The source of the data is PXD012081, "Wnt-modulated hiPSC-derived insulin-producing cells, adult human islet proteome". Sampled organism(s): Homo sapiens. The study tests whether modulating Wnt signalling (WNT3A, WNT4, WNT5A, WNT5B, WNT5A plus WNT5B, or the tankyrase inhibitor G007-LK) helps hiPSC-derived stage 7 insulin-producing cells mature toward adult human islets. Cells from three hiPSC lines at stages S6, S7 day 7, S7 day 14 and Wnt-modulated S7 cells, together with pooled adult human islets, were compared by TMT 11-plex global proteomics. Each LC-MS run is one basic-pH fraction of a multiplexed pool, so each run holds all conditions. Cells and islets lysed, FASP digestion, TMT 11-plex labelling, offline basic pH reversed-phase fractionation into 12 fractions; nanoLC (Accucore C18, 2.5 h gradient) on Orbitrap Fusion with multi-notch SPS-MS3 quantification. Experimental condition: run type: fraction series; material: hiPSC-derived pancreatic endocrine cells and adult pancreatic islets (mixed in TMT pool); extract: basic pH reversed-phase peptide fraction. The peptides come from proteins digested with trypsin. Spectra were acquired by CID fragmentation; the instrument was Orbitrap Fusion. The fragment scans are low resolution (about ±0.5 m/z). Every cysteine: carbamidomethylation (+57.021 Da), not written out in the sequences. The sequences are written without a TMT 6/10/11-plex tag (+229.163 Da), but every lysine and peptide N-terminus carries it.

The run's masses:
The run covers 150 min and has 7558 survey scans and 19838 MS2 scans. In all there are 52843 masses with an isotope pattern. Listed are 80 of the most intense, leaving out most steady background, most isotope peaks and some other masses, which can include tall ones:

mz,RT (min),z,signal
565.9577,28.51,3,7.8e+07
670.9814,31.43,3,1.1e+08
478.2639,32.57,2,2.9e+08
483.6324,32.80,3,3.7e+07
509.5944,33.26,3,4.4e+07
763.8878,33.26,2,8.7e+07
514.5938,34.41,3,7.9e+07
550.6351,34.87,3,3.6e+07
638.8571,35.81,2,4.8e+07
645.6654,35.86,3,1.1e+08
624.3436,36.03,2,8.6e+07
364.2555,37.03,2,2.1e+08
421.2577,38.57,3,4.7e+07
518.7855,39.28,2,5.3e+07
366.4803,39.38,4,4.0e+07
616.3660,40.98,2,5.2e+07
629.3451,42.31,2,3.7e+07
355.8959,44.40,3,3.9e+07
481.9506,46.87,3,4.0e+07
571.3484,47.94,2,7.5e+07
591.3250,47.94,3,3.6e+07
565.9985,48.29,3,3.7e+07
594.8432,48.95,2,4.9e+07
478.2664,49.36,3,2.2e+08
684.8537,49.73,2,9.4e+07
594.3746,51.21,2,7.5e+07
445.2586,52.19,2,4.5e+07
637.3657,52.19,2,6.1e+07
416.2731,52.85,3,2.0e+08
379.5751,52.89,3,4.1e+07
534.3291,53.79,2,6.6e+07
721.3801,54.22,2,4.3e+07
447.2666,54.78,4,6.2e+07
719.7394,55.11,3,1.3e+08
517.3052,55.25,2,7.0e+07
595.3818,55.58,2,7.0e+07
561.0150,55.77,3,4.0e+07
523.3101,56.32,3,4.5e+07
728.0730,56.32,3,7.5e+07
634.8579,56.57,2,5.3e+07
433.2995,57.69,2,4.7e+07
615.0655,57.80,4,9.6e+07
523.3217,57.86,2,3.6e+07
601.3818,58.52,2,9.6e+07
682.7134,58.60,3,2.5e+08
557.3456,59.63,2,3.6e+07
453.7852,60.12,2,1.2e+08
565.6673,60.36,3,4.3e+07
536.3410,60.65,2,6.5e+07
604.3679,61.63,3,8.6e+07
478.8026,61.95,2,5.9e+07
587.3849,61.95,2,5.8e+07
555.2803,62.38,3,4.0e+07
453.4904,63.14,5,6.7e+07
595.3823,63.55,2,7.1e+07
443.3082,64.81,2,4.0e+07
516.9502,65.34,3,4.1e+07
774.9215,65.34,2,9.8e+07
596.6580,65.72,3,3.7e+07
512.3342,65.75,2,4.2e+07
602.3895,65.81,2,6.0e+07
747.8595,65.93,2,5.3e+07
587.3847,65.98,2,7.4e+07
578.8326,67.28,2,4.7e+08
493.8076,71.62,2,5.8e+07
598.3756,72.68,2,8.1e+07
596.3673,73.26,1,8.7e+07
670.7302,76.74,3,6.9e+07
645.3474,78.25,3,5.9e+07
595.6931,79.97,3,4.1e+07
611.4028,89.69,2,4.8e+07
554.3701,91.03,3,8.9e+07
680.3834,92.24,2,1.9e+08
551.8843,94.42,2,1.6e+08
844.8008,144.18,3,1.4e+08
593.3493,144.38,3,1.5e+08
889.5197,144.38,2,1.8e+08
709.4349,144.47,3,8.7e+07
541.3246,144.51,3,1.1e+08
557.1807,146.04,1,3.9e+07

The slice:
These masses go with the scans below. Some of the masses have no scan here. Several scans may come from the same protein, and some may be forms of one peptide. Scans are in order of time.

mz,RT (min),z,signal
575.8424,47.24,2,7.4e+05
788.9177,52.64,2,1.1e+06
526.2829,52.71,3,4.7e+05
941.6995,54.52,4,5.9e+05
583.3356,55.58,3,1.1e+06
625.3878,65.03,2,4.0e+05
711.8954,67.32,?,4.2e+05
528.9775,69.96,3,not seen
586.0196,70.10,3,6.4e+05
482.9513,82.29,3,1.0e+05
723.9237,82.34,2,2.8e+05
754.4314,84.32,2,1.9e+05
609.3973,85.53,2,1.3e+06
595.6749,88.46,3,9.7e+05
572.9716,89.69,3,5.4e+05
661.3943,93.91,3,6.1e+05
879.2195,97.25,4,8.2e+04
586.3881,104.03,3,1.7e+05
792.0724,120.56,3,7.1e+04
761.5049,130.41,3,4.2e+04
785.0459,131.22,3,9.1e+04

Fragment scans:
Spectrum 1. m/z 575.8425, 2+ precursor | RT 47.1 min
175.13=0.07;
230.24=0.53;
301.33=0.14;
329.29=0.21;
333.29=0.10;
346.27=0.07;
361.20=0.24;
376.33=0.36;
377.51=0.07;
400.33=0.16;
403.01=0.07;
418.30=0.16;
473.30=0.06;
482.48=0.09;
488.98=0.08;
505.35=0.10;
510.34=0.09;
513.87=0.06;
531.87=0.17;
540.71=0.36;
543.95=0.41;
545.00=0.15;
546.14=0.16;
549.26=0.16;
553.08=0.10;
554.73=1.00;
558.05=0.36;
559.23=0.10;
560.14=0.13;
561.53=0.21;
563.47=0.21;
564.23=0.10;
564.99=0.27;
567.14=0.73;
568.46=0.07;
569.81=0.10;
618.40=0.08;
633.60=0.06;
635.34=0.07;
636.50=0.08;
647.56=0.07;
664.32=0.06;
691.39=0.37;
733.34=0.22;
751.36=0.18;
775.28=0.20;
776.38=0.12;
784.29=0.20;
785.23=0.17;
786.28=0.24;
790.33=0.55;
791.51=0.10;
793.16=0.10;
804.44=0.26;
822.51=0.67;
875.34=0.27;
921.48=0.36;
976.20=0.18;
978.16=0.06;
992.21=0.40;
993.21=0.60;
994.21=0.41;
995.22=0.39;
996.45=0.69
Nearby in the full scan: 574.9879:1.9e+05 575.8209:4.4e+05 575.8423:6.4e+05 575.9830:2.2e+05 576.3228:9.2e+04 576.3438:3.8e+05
Assigned peaks: y1 +R at 175.13, y6 at 751.36, y6²⁺ at 376.33, y7 +A at 822.51, b1 +V at 329.29, b2 +A at 400.33, b3 +Y at 563.47, b4 +Q at 691.39, b5 +L at 804.44, b6 +A at 875.34, y6-H2O at 733.34, a1 at 301.33, parent-H2O²⁺ at 567.14
Leading candidate: VAYQLATR 99%
Protein: Cadherin EGF LAG seven-pass G-type receptor 2 (CELSR2, Q9HCU4)

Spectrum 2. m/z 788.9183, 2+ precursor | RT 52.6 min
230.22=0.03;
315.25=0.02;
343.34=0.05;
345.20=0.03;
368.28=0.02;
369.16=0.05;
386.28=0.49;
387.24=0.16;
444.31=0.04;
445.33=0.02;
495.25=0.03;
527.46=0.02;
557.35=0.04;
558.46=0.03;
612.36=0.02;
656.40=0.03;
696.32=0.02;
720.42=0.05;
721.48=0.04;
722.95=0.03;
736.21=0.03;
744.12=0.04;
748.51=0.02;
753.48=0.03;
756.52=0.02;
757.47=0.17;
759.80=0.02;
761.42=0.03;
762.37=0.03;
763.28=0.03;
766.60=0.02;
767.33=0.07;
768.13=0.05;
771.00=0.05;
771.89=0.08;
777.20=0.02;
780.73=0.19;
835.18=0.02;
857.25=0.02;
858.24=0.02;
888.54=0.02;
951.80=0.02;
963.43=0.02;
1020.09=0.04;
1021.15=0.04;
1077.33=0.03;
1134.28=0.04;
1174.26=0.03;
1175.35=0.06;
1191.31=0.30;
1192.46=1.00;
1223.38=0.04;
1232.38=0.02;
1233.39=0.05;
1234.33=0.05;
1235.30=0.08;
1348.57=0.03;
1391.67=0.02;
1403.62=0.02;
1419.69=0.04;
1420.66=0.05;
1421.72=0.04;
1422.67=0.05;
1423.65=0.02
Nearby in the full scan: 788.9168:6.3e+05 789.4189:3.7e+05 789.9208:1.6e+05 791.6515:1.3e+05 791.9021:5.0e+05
Assigned peaks: y3 +PNR at 386.28, y7 at 857.25, b1 +L at 343.34, b2 +T at 444.31, b3 +L at 557.35, b4 +Y at 720.42, b8 at 1191.31, y3-H2O at 368.28, y3-NH3 at 369.16, a1 at 315.25, parent-NH3²⁺ at 780.73, y3 isotope at 387.24
Leading candidate: LTLYNQNDPNR 99%
Protein: Endothelin receptor type B (EDNRB, P24530)

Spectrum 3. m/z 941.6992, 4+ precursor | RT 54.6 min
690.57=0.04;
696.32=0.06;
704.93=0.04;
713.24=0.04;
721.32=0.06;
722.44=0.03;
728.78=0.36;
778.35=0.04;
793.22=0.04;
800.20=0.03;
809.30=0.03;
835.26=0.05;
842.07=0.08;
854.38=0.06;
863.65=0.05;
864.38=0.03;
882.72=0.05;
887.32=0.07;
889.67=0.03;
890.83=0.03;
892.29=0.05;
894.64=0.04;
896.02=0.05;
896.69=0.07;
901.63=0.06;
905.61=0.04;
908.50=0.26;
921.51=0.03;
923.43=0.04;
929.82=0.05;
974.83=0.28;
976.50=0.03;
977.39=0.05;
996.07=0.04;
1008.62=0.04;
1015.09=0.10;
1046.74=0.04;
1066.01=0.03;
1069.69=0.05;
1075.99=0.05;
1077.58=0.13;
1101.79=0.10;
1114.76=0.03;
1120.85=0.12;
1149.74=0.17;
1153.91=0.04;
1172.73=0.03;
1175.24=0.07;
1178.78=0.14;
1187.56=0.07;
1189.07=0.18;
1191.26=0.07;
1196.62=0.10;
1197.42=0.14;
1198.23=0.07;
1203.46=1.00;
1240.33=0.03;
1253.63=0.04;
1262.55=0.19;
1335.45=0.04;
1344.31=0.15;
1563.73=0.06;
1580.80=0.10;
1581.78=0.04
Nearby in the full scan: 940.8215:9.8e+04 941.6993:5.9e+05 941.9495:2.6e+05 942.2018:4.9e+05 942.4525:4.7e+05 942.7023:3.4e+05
Assigned peaks: y7 at 713.24, y9 +SS at 887.32, y17 at 1580.80, y20²⁺ +PRN(+0.98) at 974.83, y22²⁺ +AK at 1189.07, y23²⁺ +F at 1262.55, y24²⁺ +Y at 1344.31, y29³⁺ at 1015.09, y32³⁺ +GPY at 1120.85, b5 at 721.32, b6 +G at 778.35, b8 +GG at 892.29, b10 +GQ at 1077.58, b14²⁺ at 908.50, b17³⁺ +PRN(+0.98) at 728.78, b33³⁺ at 1197.42, y7-NH3 at 696.32, b5 isotope at 722.44, y17 isotope at 1581.78
Leading candidate: SSGPYGGGGQYFAKPRN(+0.98)QGGYGGSSSSSSYGSGR 60%; alternatively SSGPYGGGGQYFAKPRNQ(+0.98)GGYGGSSSSSSYGSGR 25%
Protein: Heterogeneous nuclear ribonucleoprotein A1 (HNRNPA1, P09651)

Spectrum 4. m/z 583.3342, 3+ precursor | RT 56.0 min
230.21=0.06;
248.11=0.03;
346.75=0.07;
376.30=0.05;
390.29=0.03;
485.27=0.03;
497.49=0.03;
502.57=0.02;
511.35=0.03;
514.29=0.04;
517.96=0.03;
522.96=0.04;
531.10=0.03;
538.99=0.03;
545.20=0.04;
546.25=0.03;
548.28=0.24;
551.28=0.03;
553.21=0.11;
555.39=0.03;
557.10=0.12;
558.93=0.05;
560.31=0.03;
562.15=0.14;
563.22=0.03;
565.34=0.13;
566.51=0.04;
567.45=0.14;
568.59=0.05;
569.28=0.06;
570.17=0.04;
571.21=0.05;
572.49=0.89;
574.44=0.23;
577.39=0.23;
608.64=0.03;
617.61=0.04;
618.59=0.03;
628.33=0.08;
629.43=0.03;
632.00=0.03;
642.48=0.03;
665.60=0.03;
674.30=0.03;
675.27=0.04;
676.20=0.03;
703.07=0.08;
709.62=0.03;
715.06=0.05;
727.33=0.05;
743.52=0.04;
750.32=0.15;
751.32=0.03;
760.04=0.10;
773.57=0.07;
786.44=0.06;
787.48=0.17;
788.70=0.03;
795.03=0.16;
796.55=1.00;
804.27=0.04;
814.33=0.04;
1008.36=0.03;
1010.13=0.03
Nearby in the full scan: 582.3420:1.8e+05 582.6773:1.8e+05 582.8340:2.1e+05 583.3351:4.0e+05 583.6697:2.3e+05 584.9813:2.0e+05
Assigned peaks: y6²⁺ at 511.35, y10²⁺ at 703.07, b4 at 628.33, b5 +V at 727.33, b6 +S at 814.33, b10²⁺ at 787.48, b6-H2O at 796.55, parent-H2O³⁺ at 577.39, b4 isotope at 629.43
Leading candidate: NGLNVSIECKR 99%
Protein: N-alpha-acetyltransferase 40 (NAA40, Q86UY6)

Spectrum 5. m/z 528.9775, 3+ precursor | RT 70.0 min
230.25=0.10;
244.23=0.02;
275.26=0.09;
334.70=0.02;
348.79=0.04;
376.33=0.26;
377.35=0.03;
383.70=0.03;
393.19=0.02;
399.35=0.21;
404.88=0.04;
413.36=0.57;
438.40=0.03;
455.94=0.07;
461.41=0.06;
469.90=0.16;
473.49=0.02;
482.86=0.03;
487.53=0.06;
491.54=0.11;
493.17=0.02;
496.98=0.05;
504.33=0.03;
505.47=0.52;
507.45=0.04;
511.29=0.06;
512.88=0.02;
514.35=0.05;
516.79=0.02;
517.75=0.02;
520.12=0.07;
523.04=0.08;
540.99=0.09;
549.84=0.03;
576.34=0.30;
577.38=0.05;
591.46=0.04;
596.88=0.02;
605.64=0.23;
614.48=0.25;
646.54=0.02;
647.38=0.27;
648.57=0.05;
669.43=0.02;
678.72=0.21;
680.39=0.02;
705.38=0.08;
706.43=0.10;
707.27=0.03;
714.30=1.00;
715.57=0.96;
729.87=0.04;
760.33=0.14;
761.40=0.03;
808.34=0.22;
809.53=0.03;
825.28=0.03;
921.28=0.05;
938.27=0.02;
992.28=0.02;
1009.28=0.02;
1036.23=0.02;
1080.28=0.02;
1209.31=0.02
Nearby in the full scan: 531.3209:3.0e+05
Assigned peaks: y1 +K at 376.33, y3 +AE at 576.34, y4 +A at 647.38, y5 +I at 760.33, b1 +Y at 393.19, b2²⁺ +R at 275.26, b3²⁺ +F at 348.79, b4 +E at 825.28, b4²⁺ at 413.36, b5²⁺ +I at 469.90, b7²⁺ +AA at 540.99, b8²⁺ +E at 605.64, b4-NH3 at 808.34, b6²⁺ or y2 at 505.47, parent-H2O³⁺ at 523.04, y1 isotope at 377.35, y3 isotope at 577.38, y4 isotope at 648.57, y5 isotope at 761.40, b4-NH3 isotope at 809.53
Leading candidate: YRFEIAAEK 99%
Protein: Phytanoyl-CoA hydroxylase-interacting protein-like (PHYHIPL, Q96FC7)

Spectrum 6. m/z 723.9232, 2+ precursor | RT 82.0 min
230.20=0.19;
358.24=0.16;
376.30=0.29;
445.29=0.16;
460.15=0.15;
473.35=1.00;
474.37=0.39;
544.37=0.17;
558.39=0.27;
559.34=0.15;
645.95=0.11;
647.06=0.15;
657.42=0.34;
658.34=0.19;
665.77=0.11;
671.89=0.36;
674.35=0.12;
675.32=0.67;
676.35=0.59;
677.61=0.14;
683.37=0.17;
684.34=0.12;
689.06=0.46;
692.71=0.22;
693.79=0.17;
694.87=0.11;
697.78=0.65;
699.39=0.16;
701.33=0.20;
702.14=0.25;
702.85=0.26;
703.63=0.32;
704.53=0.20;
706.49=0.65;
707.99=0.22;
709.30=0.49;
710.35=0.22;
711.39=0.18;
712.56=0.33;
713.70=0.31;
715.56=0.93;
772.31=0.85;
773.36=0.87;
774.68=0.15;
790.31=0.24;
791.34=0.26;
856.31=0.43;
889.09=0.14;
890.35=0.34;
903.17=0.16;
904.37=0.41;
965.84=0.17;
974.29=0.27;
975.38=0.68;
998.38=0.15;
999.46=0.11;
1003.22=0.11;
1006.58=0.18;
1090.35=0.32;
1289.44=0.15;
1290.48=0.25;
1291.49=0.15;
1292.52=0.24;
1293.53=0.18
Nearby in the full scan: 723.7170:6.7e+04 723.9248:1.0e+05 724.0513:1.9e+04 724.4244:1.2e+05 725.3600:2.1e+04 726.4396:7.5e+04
Assigned peaks: y1 +K at 376.30, y2 +P at 473.35, y3 +A at 544.37, y4 +M at 675.32, y5 +D at 790.31, b1 +Q at 358.24, b2 +S at 445.29, b3 +L at 558.39, b4 +V at 657.42, b5 +D at 772.31, y2 isotope at 474.37
Leading candidate: QSLVDMAPK 99%
Protein: DNA-directed RNA polymerases I, II, and III subunit RPABC1 (POLR2E, P19388)

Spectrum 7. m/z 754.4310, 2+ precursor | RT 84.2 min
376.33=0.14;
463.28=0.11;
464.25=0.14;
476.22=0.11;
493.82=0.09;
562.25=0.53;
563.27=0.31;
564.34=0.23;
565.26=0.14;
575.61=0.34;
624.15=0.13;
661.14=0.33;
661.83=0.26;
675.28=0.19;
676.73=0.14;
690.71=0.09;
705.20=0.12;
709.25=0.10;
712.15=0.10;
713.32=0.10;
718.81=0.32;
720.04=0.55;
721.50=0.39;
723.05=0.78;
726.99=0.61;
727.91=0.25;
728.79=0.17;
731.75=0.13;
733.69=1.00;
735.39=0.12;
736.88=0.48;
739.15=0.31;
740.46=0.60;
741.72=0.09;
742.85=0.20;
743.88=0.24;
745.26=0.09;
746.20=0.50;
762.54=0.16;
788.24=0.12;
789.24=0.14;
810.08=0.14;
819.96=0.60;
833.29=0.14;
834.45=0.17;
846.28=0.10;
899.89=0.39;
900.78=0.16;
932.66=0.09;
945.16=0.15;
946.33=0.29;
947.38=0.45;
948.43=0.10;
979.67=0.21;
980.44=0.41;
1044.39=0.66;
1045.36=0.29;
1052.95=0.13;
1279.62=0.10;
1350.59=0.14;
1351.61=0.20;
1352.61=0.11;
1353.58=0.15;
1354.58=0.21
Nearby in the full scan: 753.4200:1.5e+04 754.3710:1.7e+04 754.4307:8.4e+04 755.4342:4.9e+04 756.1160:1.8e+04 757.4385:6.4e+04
Assigned peaks: y1 +K at 376.33, y2 +S at 463.28, y5 +GVT at 720.04, y6 +L at 833.29, y7 +I at 946.33, b3 +CGD at 562.25, b4 +I at 675.28, b5 +L at 788.24, parent-H2O²⁺ at 745.26, parent-NH3²⁺ at 746.20
Leading candidate: CGDILGVTSK 99%
Protein: Intraflagellar transport protein 52 homolog (IFT52, Q9Y366)

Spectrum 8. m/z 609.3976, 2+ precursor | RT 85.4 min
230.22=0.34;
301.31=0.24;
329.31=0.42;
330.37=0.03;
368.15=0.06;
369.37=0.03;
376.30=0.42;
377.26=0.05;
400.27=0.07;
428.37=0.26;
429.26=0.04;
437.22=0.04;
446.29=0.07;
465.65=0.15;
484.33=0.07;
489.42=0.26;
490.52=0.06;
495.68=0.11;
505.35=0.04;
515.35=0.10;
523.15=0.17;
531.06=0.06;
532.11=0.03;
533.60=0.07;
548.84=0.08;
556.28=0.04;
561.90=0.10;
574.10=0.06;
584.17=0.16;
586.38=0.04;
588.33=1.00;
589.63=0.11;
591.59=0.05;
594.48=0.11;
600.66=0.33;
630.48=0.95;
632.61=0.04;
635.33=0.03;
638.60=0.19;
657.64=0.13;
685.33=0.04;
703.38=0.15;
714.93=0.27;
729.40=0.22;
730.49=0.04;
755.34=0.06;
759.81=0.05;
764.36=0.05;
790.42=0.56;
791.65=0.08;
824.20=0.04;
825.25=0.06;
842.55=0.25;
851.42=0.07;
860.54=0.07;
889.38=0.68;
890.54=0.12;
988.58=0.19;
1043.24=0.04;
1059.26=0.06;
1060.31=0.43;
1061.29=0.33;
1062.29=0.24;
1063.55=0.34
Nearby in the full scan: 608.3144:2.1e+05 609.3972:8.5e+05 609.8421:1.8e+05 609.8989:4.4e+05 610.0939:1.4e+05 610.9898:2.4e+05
Assigned peaks: y1 +K at 376.30, y2 +L at 489.42, y3 +V at 588.33, y4 +D at 703.38, y5 +S at 790.42, y6 +V at 889.38, b1 +V at 329.31, b2 +V at 428.37, b3 +S at 515.35, b4 +D at 630.48, b5 +V at 729.40, b6 +L at 842.55, y4-H2O at 685.33, a1 at 301.31, a2 at 400.27, parent-H2O²⁺ at 600.66, y1 isotope at 377.26, b2 isotope at 429.26, y2 isotope at 490.52, b5 isotope at 730.49, y6 isotope at 890.54
Leading candidate: VVSDVLK 99%
Protein: Protein mab-21-like 2 (MAB21L2, Q9Y586) (or a close relative)

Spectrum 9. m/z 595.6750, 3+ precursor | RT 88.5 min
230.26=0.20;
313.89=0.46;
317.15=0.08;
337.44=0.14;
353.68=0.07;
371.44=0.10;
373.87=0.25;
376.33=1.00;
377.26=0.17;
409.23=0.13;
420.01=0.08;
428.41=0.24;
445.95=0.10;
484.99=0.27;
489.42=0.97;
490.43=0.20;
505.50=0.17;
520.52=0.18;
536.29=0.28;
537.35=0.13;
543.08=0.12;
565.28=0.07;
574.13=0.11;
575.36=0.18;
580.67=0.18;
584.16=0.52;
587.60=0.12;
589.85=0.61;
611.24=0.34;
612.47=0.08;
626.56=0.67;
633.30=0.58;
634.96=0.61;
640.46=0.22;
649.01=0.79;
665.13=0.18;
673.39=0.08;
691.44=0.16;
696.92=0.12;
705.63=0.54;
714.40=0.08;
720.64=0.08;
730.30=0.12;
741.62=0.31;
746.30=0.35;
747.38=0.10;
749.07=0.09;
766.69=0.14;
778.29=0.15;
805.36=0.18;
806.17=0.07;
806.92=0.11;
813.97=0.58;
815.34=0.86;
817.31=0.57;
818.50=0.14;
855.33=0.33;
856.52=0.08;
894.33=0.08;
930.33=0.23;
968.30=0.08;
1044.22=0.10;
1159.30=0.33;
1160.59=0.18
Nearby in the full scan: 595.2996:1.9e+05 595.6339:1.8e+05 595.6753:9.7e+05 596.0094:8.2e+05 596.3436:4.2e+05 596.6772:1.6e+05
Assigned peaks: y1 +K at 376.33, y2 +L at 489.42, y3 +H at 626.56, y3²⁺ at 313.89, y4 +D at 741.62, y5 +N at 855.33, y5²⁺ at 428.41, y6 +L at 968.30, y6²⁺ at 484.99, y7²⁺ +A at 520.52, b1 +S at 317.15, b4 +GMQ at 633.30, b5 +I at 746.30, b6 +A at 817.31, b6²⁺ at 409.23, b7 +L at 930.33, b9 +ND at 1159.30, b9²⁺ at 580.67, b10²⁺ +H at 649.01, b11²⁺ +L at 705.63, parent-H2O³⁺ at 589.85, y1 isotope at 377.26, y2 isotope at 490.43, b5 isotope at 747.38, b6 isotope at 818.50, y5 isotope at 856.52
Leading candidate: SGMQIALNDHLK 99%
Protein: Endothelin receptor type B (EDNRB, P24530)

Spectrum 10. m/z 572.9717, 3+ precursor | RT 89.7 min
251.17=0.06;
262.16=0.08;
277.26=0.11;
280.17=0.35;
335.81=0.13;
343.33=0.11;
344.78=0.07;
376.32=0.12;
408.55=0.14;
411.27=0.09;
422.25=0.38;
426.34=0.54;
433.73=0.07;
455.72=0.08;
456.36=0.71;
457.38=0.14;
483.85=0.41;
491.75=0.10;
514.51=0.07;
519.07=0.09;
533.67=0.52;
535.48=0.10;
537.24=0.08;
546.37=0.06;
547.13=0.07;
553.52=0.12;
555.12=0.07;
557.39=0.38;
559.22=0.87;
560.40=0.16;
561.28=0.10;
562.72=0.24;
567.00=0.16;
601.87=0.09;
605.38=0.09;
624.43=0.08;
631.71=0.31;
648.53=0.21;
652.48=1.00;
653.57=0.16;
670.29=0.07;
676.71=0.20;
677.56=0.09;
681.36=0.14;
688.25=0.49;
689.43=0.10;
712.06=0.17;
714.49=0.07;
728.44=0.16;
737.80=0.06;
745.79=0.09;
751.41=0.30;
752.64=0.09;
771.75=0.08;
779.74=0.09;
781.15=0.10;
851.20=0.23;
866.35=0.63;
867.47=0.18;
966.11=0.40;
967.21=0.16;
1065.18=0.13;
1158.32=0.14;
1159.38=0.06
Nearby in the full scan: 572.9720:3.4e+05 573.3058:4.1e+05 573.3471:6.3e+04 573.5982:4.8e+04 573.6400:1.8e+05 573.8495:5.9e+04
Assigned peaks: y2 +SR at 262.16, y3 +C at 422.25, y4 +H at 559.22, y4²⁺ at 280.17, y5 +E at 688.25, y5²⁺ at 344.78, y6 +Y at 851.20, y6²⁺ at 426.34, y7 +D at 966.11, y7²⁺ at 483.85, y8²⁺ +V at 533.67, y10²⁺ +PV at 631.71, b1 +L at 343.33, b2 +L at 456.36, b3 +P at 553.52, b4 +V at 652.48, b5 +V at 751.41, b6 +D at 866.35, b6²⁺ at 433.73, b9²⁺ +YEH at 648.53, b10²⁺ +C at 728.44, b11²⁺ +S at 771.75, y5-H2O at 670.29, a4 at 624.43, parent-H2O³⁺ at 567.00, b2 isotope at 457.38, y4 isotope at 560.40, b4 isotope at 653.57, y5 isotope at 689.43, b6 isotope at 867.47, y7 isotope at 967.21
Leading candidate: LLPVVDYEHCSR 99%
Protein: Chymotrypsin-like elastase family member 3B (CELA3B, P08861)

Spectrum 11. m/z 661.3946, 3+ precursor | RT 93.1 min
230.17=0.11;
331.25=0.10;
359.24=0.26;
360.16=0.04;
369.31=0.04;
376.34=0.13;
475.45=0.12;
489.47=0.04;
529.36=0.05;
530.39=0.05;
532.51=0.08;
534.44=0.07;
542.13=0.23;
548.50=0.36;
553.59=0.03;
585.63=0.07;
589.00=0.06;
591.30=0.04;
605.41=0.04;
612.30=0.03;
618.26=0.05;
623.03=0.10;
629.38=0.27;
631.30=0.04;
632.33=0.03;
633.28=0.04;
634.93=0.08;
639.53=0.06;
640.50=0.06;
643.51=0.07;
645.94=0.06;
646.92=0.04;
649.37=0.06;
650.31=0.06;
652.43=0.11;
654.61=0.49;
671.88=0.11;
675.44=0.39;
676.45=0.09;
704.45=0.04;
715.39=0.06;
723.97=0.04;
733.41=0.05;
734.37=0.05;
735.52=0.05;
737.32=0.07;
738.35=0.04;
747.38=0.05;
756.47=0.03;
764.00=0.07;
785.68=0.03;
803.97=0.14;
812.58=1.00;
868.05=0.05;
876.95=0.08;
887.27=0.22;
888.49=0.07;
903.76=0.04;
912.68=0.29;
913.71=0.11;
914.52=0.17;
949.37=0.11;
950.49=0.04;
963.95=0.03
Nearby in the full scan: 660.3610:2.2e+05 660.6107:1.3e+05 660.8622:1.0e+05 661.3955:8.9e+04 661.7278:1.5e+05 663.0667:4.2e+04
Assigned peaks: y1 +K at 376.34, y2 +L at 489.47, y3 +W at 675.44, y6²⁺ +KPD at 623.03, y9²⁺ +PNA at 764.00, y10²⁺ +P at 812.58, y10³⁺ at 542.13, b1 +E at 359.24, b6²⁺ at 548.50, b8²⁺ +PD at 654.61, b9²⁺ +W at 747.38, a1 at 331.25, b1 isotope at 360.16, y3 isotope at 676.45
Leading candidate: EPPNAKPDWLK 99%
Protein: NADH dehydrogenase [ubiquinone] 1 subunit C1, mitochondrial (NDUFC1, O43677)

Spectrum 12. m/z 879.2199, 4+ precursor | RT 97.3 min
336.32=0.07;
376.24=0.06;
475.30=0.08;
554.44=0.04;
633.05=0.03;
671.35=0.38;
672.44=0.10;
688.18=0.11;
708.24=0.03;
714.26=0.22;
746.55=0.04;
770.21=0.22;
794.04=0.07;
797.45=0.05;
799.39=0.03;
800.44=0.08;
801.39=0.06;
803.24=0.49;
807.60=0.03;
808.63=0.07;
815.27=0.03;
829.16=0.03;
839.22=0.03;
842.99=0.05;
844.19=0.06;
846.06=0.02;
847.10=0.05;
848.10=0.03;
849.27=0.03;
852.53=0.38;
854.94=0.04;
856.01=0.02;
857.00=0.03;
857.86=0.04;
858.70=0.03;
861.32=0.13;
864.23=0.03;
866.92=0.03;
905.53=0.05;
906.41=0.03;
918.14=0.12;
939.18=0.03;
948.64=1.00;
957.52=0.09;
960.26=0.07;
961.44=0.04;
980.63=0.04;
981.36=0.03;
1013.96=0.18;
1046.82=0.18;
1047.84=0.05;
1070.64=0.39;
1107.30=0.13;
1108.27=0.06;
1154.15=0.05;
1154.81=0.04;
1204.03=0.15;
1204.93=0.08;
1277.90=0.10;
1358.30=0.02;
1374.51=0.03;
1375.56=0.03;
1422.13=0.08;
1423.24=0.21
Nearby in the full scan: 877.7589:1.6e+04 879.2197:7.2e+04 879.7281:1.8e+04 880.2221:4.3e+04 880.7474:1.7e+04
Assigned peaks: y1 +K at 376.24, y2 +V at 475.30, y4 +PV at 671.35, y4²⁺ at 336.32, y5 +E at 800.44, y7 +FC at 1107.30, y7²⁺ at 554.44, y10²⁺ +PAV at 688.18, b16²⁺ at 957.52, b18²⁺ +PE at 1070.64, b18³⁺ at 714.26, b20²⁺ +PA at 1154.81, b20³⁺ at 770.21, b21²⁺ +V at 1204.03, b21³⁺ at 803.24, b24²⁺ +FCE at 1422.13, b26³⁺ +PV at 1013.96, b27³⁺ +V at 1046.82, b24³⁺ or b16-H2O²⁺ at 948.64, b22²⁺ or y9 at 1277.90, y4 isotope at 672.44, y7 isotope at 1108.27
Leading candidate: KSRPNASGGAACSGPGPEPAVFCEPVVK 99%
Protein: 2',5'-phosphodiesterase 12 (PDE12, Q6L8Q7)

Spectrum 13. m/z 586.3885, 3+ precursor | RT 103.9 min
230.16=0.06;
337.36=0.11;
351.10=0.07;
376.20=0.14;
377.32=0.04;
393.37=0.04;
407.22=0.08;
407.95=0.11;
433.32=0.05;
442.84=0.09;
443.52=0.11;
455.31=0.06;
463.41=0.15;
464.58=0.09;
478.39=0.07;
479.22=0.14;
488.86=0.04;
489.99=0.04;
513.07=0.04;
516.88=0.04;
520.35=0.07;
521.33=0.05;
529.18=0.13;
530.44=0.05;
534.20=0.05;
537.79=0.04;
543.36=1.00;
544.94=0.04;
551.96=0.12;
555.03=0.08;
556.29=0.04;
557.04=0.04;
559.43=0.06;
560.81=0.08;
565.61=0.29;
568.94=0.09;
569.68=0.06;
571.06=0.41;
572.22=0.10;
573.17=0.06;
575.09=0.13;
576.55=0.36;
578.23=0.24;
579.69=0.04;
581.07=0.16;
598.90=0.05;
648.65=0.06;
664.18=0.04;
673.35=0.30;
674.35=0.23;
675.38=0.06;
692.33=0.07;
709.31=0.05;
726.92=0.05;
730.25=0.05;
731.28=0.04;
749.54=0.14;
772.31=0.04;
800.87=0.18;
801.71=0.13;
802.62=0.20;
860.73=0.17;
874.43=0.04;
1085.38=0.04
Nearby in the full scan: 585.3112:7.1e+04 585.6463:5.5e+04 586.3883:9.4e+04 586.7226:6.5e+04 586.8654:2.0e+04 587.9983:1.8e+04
Assigned peaks: y1 +K at 376.20, y2 +S at 463.41, y3 +L at 576.55, y4 +P at 673.35, y4²⁺ at 337.36, y5 +E at 802.62, b4²⁺ at 442.84, b5²⁺ +A at 478.39, y1 isotope at 377.32
Leading candidate: KLLAAEPLSK 99%
Protein: Procollagen galactosyltransferase 1 (COLGALT1, Q8NBJ5)

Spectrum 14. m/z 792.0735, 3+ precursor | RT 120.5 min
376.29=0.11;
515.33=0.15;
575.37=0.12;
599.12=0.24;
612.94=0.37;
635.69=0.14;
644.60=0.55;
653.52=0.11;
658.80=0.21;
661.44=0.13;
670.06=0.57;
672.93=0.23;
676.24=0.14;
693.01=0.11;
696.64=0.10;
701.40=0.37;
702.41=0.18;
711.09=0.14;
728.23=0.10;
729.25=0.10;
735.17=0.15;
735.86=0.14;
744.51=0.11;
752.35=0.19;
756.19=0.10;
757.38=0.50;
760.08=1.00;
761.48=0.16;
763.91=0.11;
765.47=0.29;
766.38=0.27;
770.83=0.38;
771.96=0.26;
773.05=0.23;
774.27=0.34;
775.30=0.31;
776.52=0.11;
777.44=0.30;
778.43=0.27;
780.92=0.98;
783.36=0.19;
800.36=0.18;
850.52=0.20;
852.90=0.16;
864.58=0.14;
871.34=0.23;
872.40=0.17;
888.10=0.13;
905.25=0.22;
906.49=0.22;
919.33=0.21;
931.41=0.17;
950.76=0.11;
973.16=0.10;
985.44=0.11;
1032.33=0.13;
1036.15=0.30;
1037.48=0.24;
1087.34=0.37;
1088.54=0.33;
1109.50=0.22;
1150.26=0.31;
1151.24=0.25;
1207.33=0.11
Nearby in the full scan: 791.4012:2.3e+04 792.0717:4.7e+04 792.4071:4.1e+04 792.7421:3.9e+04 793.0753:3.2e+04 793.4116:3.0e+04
Assigned peaks: y6 at 676.24, y8 +DN at 905.25, y9 +M at 1036.15, y10 +N at 1150.26, y11²⁺ +H at 644.60, y13²⁺ +TD at 752.35, b5 at 800.36, b6 +A at 871.34, b8 +TD at 1087.34, b9²⁺ +H at 612.94, b10²⁺ +N at 670.06, b11²⁺ +M at 735.17, b16-H2O²⁺ at 985.44, y5 or y10²⁺ at 575.37, y12²⁺ or b4 at 701.40, y10 isotope at 1151.24
Leading candidate: TALWVATDHNMDNTSTVLR 99%
Protein: Procollagen galactosyltransferase 1 (COLGALT1, Q8NBJ5)

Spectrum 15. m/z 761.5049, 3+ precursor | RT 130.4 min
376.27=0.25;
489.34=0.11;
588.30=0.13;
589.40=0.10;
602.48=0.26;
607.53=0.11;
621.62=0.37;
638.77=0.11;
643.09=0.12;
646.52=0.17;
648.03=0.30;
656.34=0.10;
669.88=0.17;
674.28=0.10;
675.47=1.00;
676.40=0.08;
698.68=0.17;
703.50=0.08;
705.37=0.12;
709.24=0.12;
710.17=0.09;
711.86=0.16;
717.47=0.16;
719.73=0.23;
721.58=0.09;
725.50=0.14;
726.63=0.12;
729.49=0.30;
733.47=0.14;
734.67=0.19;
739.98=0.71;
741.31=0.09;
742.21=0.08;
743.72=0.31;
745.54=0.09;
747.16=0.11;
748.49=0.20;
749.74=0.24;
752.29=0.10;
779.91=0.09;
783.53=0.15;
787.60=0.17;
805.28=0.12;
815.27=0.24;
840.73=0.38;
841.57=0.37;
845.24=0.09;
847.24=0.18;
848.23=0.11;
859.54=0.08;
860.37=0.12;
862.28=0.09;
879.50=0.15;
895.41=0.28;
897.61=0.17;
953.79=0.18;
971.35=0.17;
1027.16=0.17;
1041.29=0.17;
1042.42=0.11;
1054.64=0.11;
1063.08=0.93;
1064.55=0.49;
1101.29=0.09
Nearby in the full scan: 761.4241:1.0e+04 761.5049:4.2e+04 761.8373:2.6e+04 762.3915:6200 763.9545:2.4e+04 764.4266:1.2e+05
Assigned peaks: y1 +K at 376.27, y2 +I at 489.34, y3 +L at 602.48, y4 +D at 717.47, y9²⁺ at 748.49, y10²⁺ +L at 805.28, b3 +SKL at 787.60, b5²⁺ +PK at 621.62, b6²⁺ +P at 669.88, b7²⁺ +V at 719.73, b8²⁺ +Q at 783.53, b10²⁺ +DL at 897.61, a2 at 646.52
Leading candidate: SKLPKPVQDLIK 99%
Protein: Poly [ADP-ribose] polymerase 1 (PARP1, P09874)

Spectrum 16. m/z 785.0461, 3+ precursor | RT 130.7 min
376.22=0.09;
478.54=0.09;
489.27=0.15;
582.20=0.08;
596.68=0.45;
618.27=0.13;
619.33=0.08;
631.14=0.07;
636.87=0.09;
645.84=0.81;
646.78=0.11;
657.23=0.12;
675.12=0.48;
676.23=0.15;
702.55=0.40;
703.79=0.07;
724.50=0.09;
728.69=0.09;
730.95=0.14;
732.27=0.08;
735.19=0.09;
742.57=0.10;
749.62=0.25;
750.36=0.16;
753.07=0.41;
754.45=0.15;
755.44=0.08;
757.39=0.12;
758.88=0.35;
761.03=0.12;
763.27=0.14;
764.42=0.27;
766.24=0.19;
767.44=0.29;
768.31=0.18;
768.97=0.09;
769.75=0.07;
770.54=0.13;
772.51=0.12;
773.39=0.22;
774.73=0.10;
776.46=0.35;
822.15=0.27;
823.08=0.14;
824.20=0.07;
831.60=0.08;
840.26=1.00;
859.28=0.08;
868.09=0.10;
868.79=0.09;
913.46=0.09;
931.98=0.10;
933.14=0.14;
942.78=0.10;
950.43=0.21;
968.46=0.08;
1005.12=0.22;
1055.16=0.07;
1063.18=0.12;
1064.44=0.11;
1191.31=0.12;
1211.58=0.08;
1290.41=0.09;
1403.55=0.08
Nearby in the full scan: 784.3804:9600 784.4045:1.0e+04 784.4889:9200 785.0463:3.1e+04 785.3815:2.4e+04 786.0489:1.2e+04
Assigned peaks: y4 at 489.27, y5 +E at 618.27, y6 +G at 675.12, y7 +F at 822.15, y8 +Q at 950.43, y9 +L at 1063.18, y10²⁺ +V at 582.20, b5 at 732.27, b8 +SDA at 1005.12, b9 +W at 1191.31, b9²⁺ at 596.68, b10 +V at 1290.41, b10²⁺ at 645.84, b11 +L at 1403.55, b11²⁺ at 702.55, b12²⁺ +Q at 766.24, b13²⁺ +F at 840.26, b14²⁺ +G at 868.79, b16²⁺ +EA at 968.46, y6-H2O at 657.23, y13-H2O²⁺ at 758.88, b10-H2O²⁺ at 636.87, b12-H2O²⁺ at 757.39, b14-H2O²⁺ at 859.28, b15²⁺ or y8-NH3 at 933.14, y6 isotope at 676.23, y7 isotope at 823.08
Leading candidate: QSSAESDAWVLQFGEAENR 99%
Protein: Protein mab-21-like 2 (MAB21L2, Q9Y586)

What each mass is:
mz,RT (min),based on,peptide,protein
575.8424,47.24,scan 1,VAYQLATR,CELSR2
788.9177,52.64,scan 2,LTLYNQNDPNR,EDNRB
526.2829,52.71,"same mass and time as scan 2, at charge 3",LTLYNQNDPNR,EDNRB
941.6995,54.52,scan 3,SSGPYGGGGQYFAKPRN(+0.98)QGGYGGSSSSSSYGSGR (site uncertain),HNRNPA1
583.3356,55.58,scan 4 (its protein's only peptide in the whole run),NGLNVSIECKR,NAA40 (rests on one peptide)
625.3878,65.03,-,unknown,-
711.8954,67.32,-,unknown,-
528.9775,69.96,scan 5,YRFEIAAEK,PHYHIPL
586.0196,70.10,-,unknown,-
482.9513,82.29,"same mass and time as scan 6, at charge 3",QSLVDMAPK,POLR2E
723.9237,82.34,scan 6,QSLVDMAPK,POLR2E
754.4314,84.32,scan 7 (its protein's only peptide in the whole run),CGDILGVTSK,IFT52 (rests on one peptide)
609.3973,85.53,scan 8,VVSDVLK,MAB21L2 (or a close relative)
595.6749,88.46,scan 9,SGMQIALNDHLK,EDNRB
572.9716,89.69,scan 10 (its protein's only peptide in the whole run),LLPVVDYEHCSR,CELA3B (rests on one peptide)
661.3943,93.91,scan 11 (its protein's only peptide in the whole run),EPPNAKPDWLK,NDUFC1 (rests on one peptide)
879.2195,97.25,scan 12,KSRPNASGGAACSGPGPEPAVFCEPVVK,PDE12
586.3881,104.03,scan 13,KLLAAEPLSK,COLGALT1
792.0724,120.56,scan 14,TALWVATDHNMDNTSTVLR,COLGALT1
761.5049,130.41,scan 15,SKLPKPVQDLIK,PARP1
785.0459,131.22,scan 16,QSSAESDAWVLQFGEAENR,MAB21L2

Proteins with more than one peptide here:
- Scans 2 and 9: 2 peptides of Endothelin receptor type B (EDNRB, P24530). These scans cover residues 305-316 and 347-357 of its 442 residues.
- Scans 8 and 16: 2 peptides of Protein mab-21-like 2 (MAB21L2, Q9Y586). These scans cover residues 37-43 and 222-240 of its 359 residues. 1 of the peptides could also come from a close relative.
- Scans 13 and 14: 2 peptides of Procollagen galactosyltransferase 1 (COLGALT1, Q8NBJ5). These scans cover residues 84-102 and 508-517 of its 622 residues.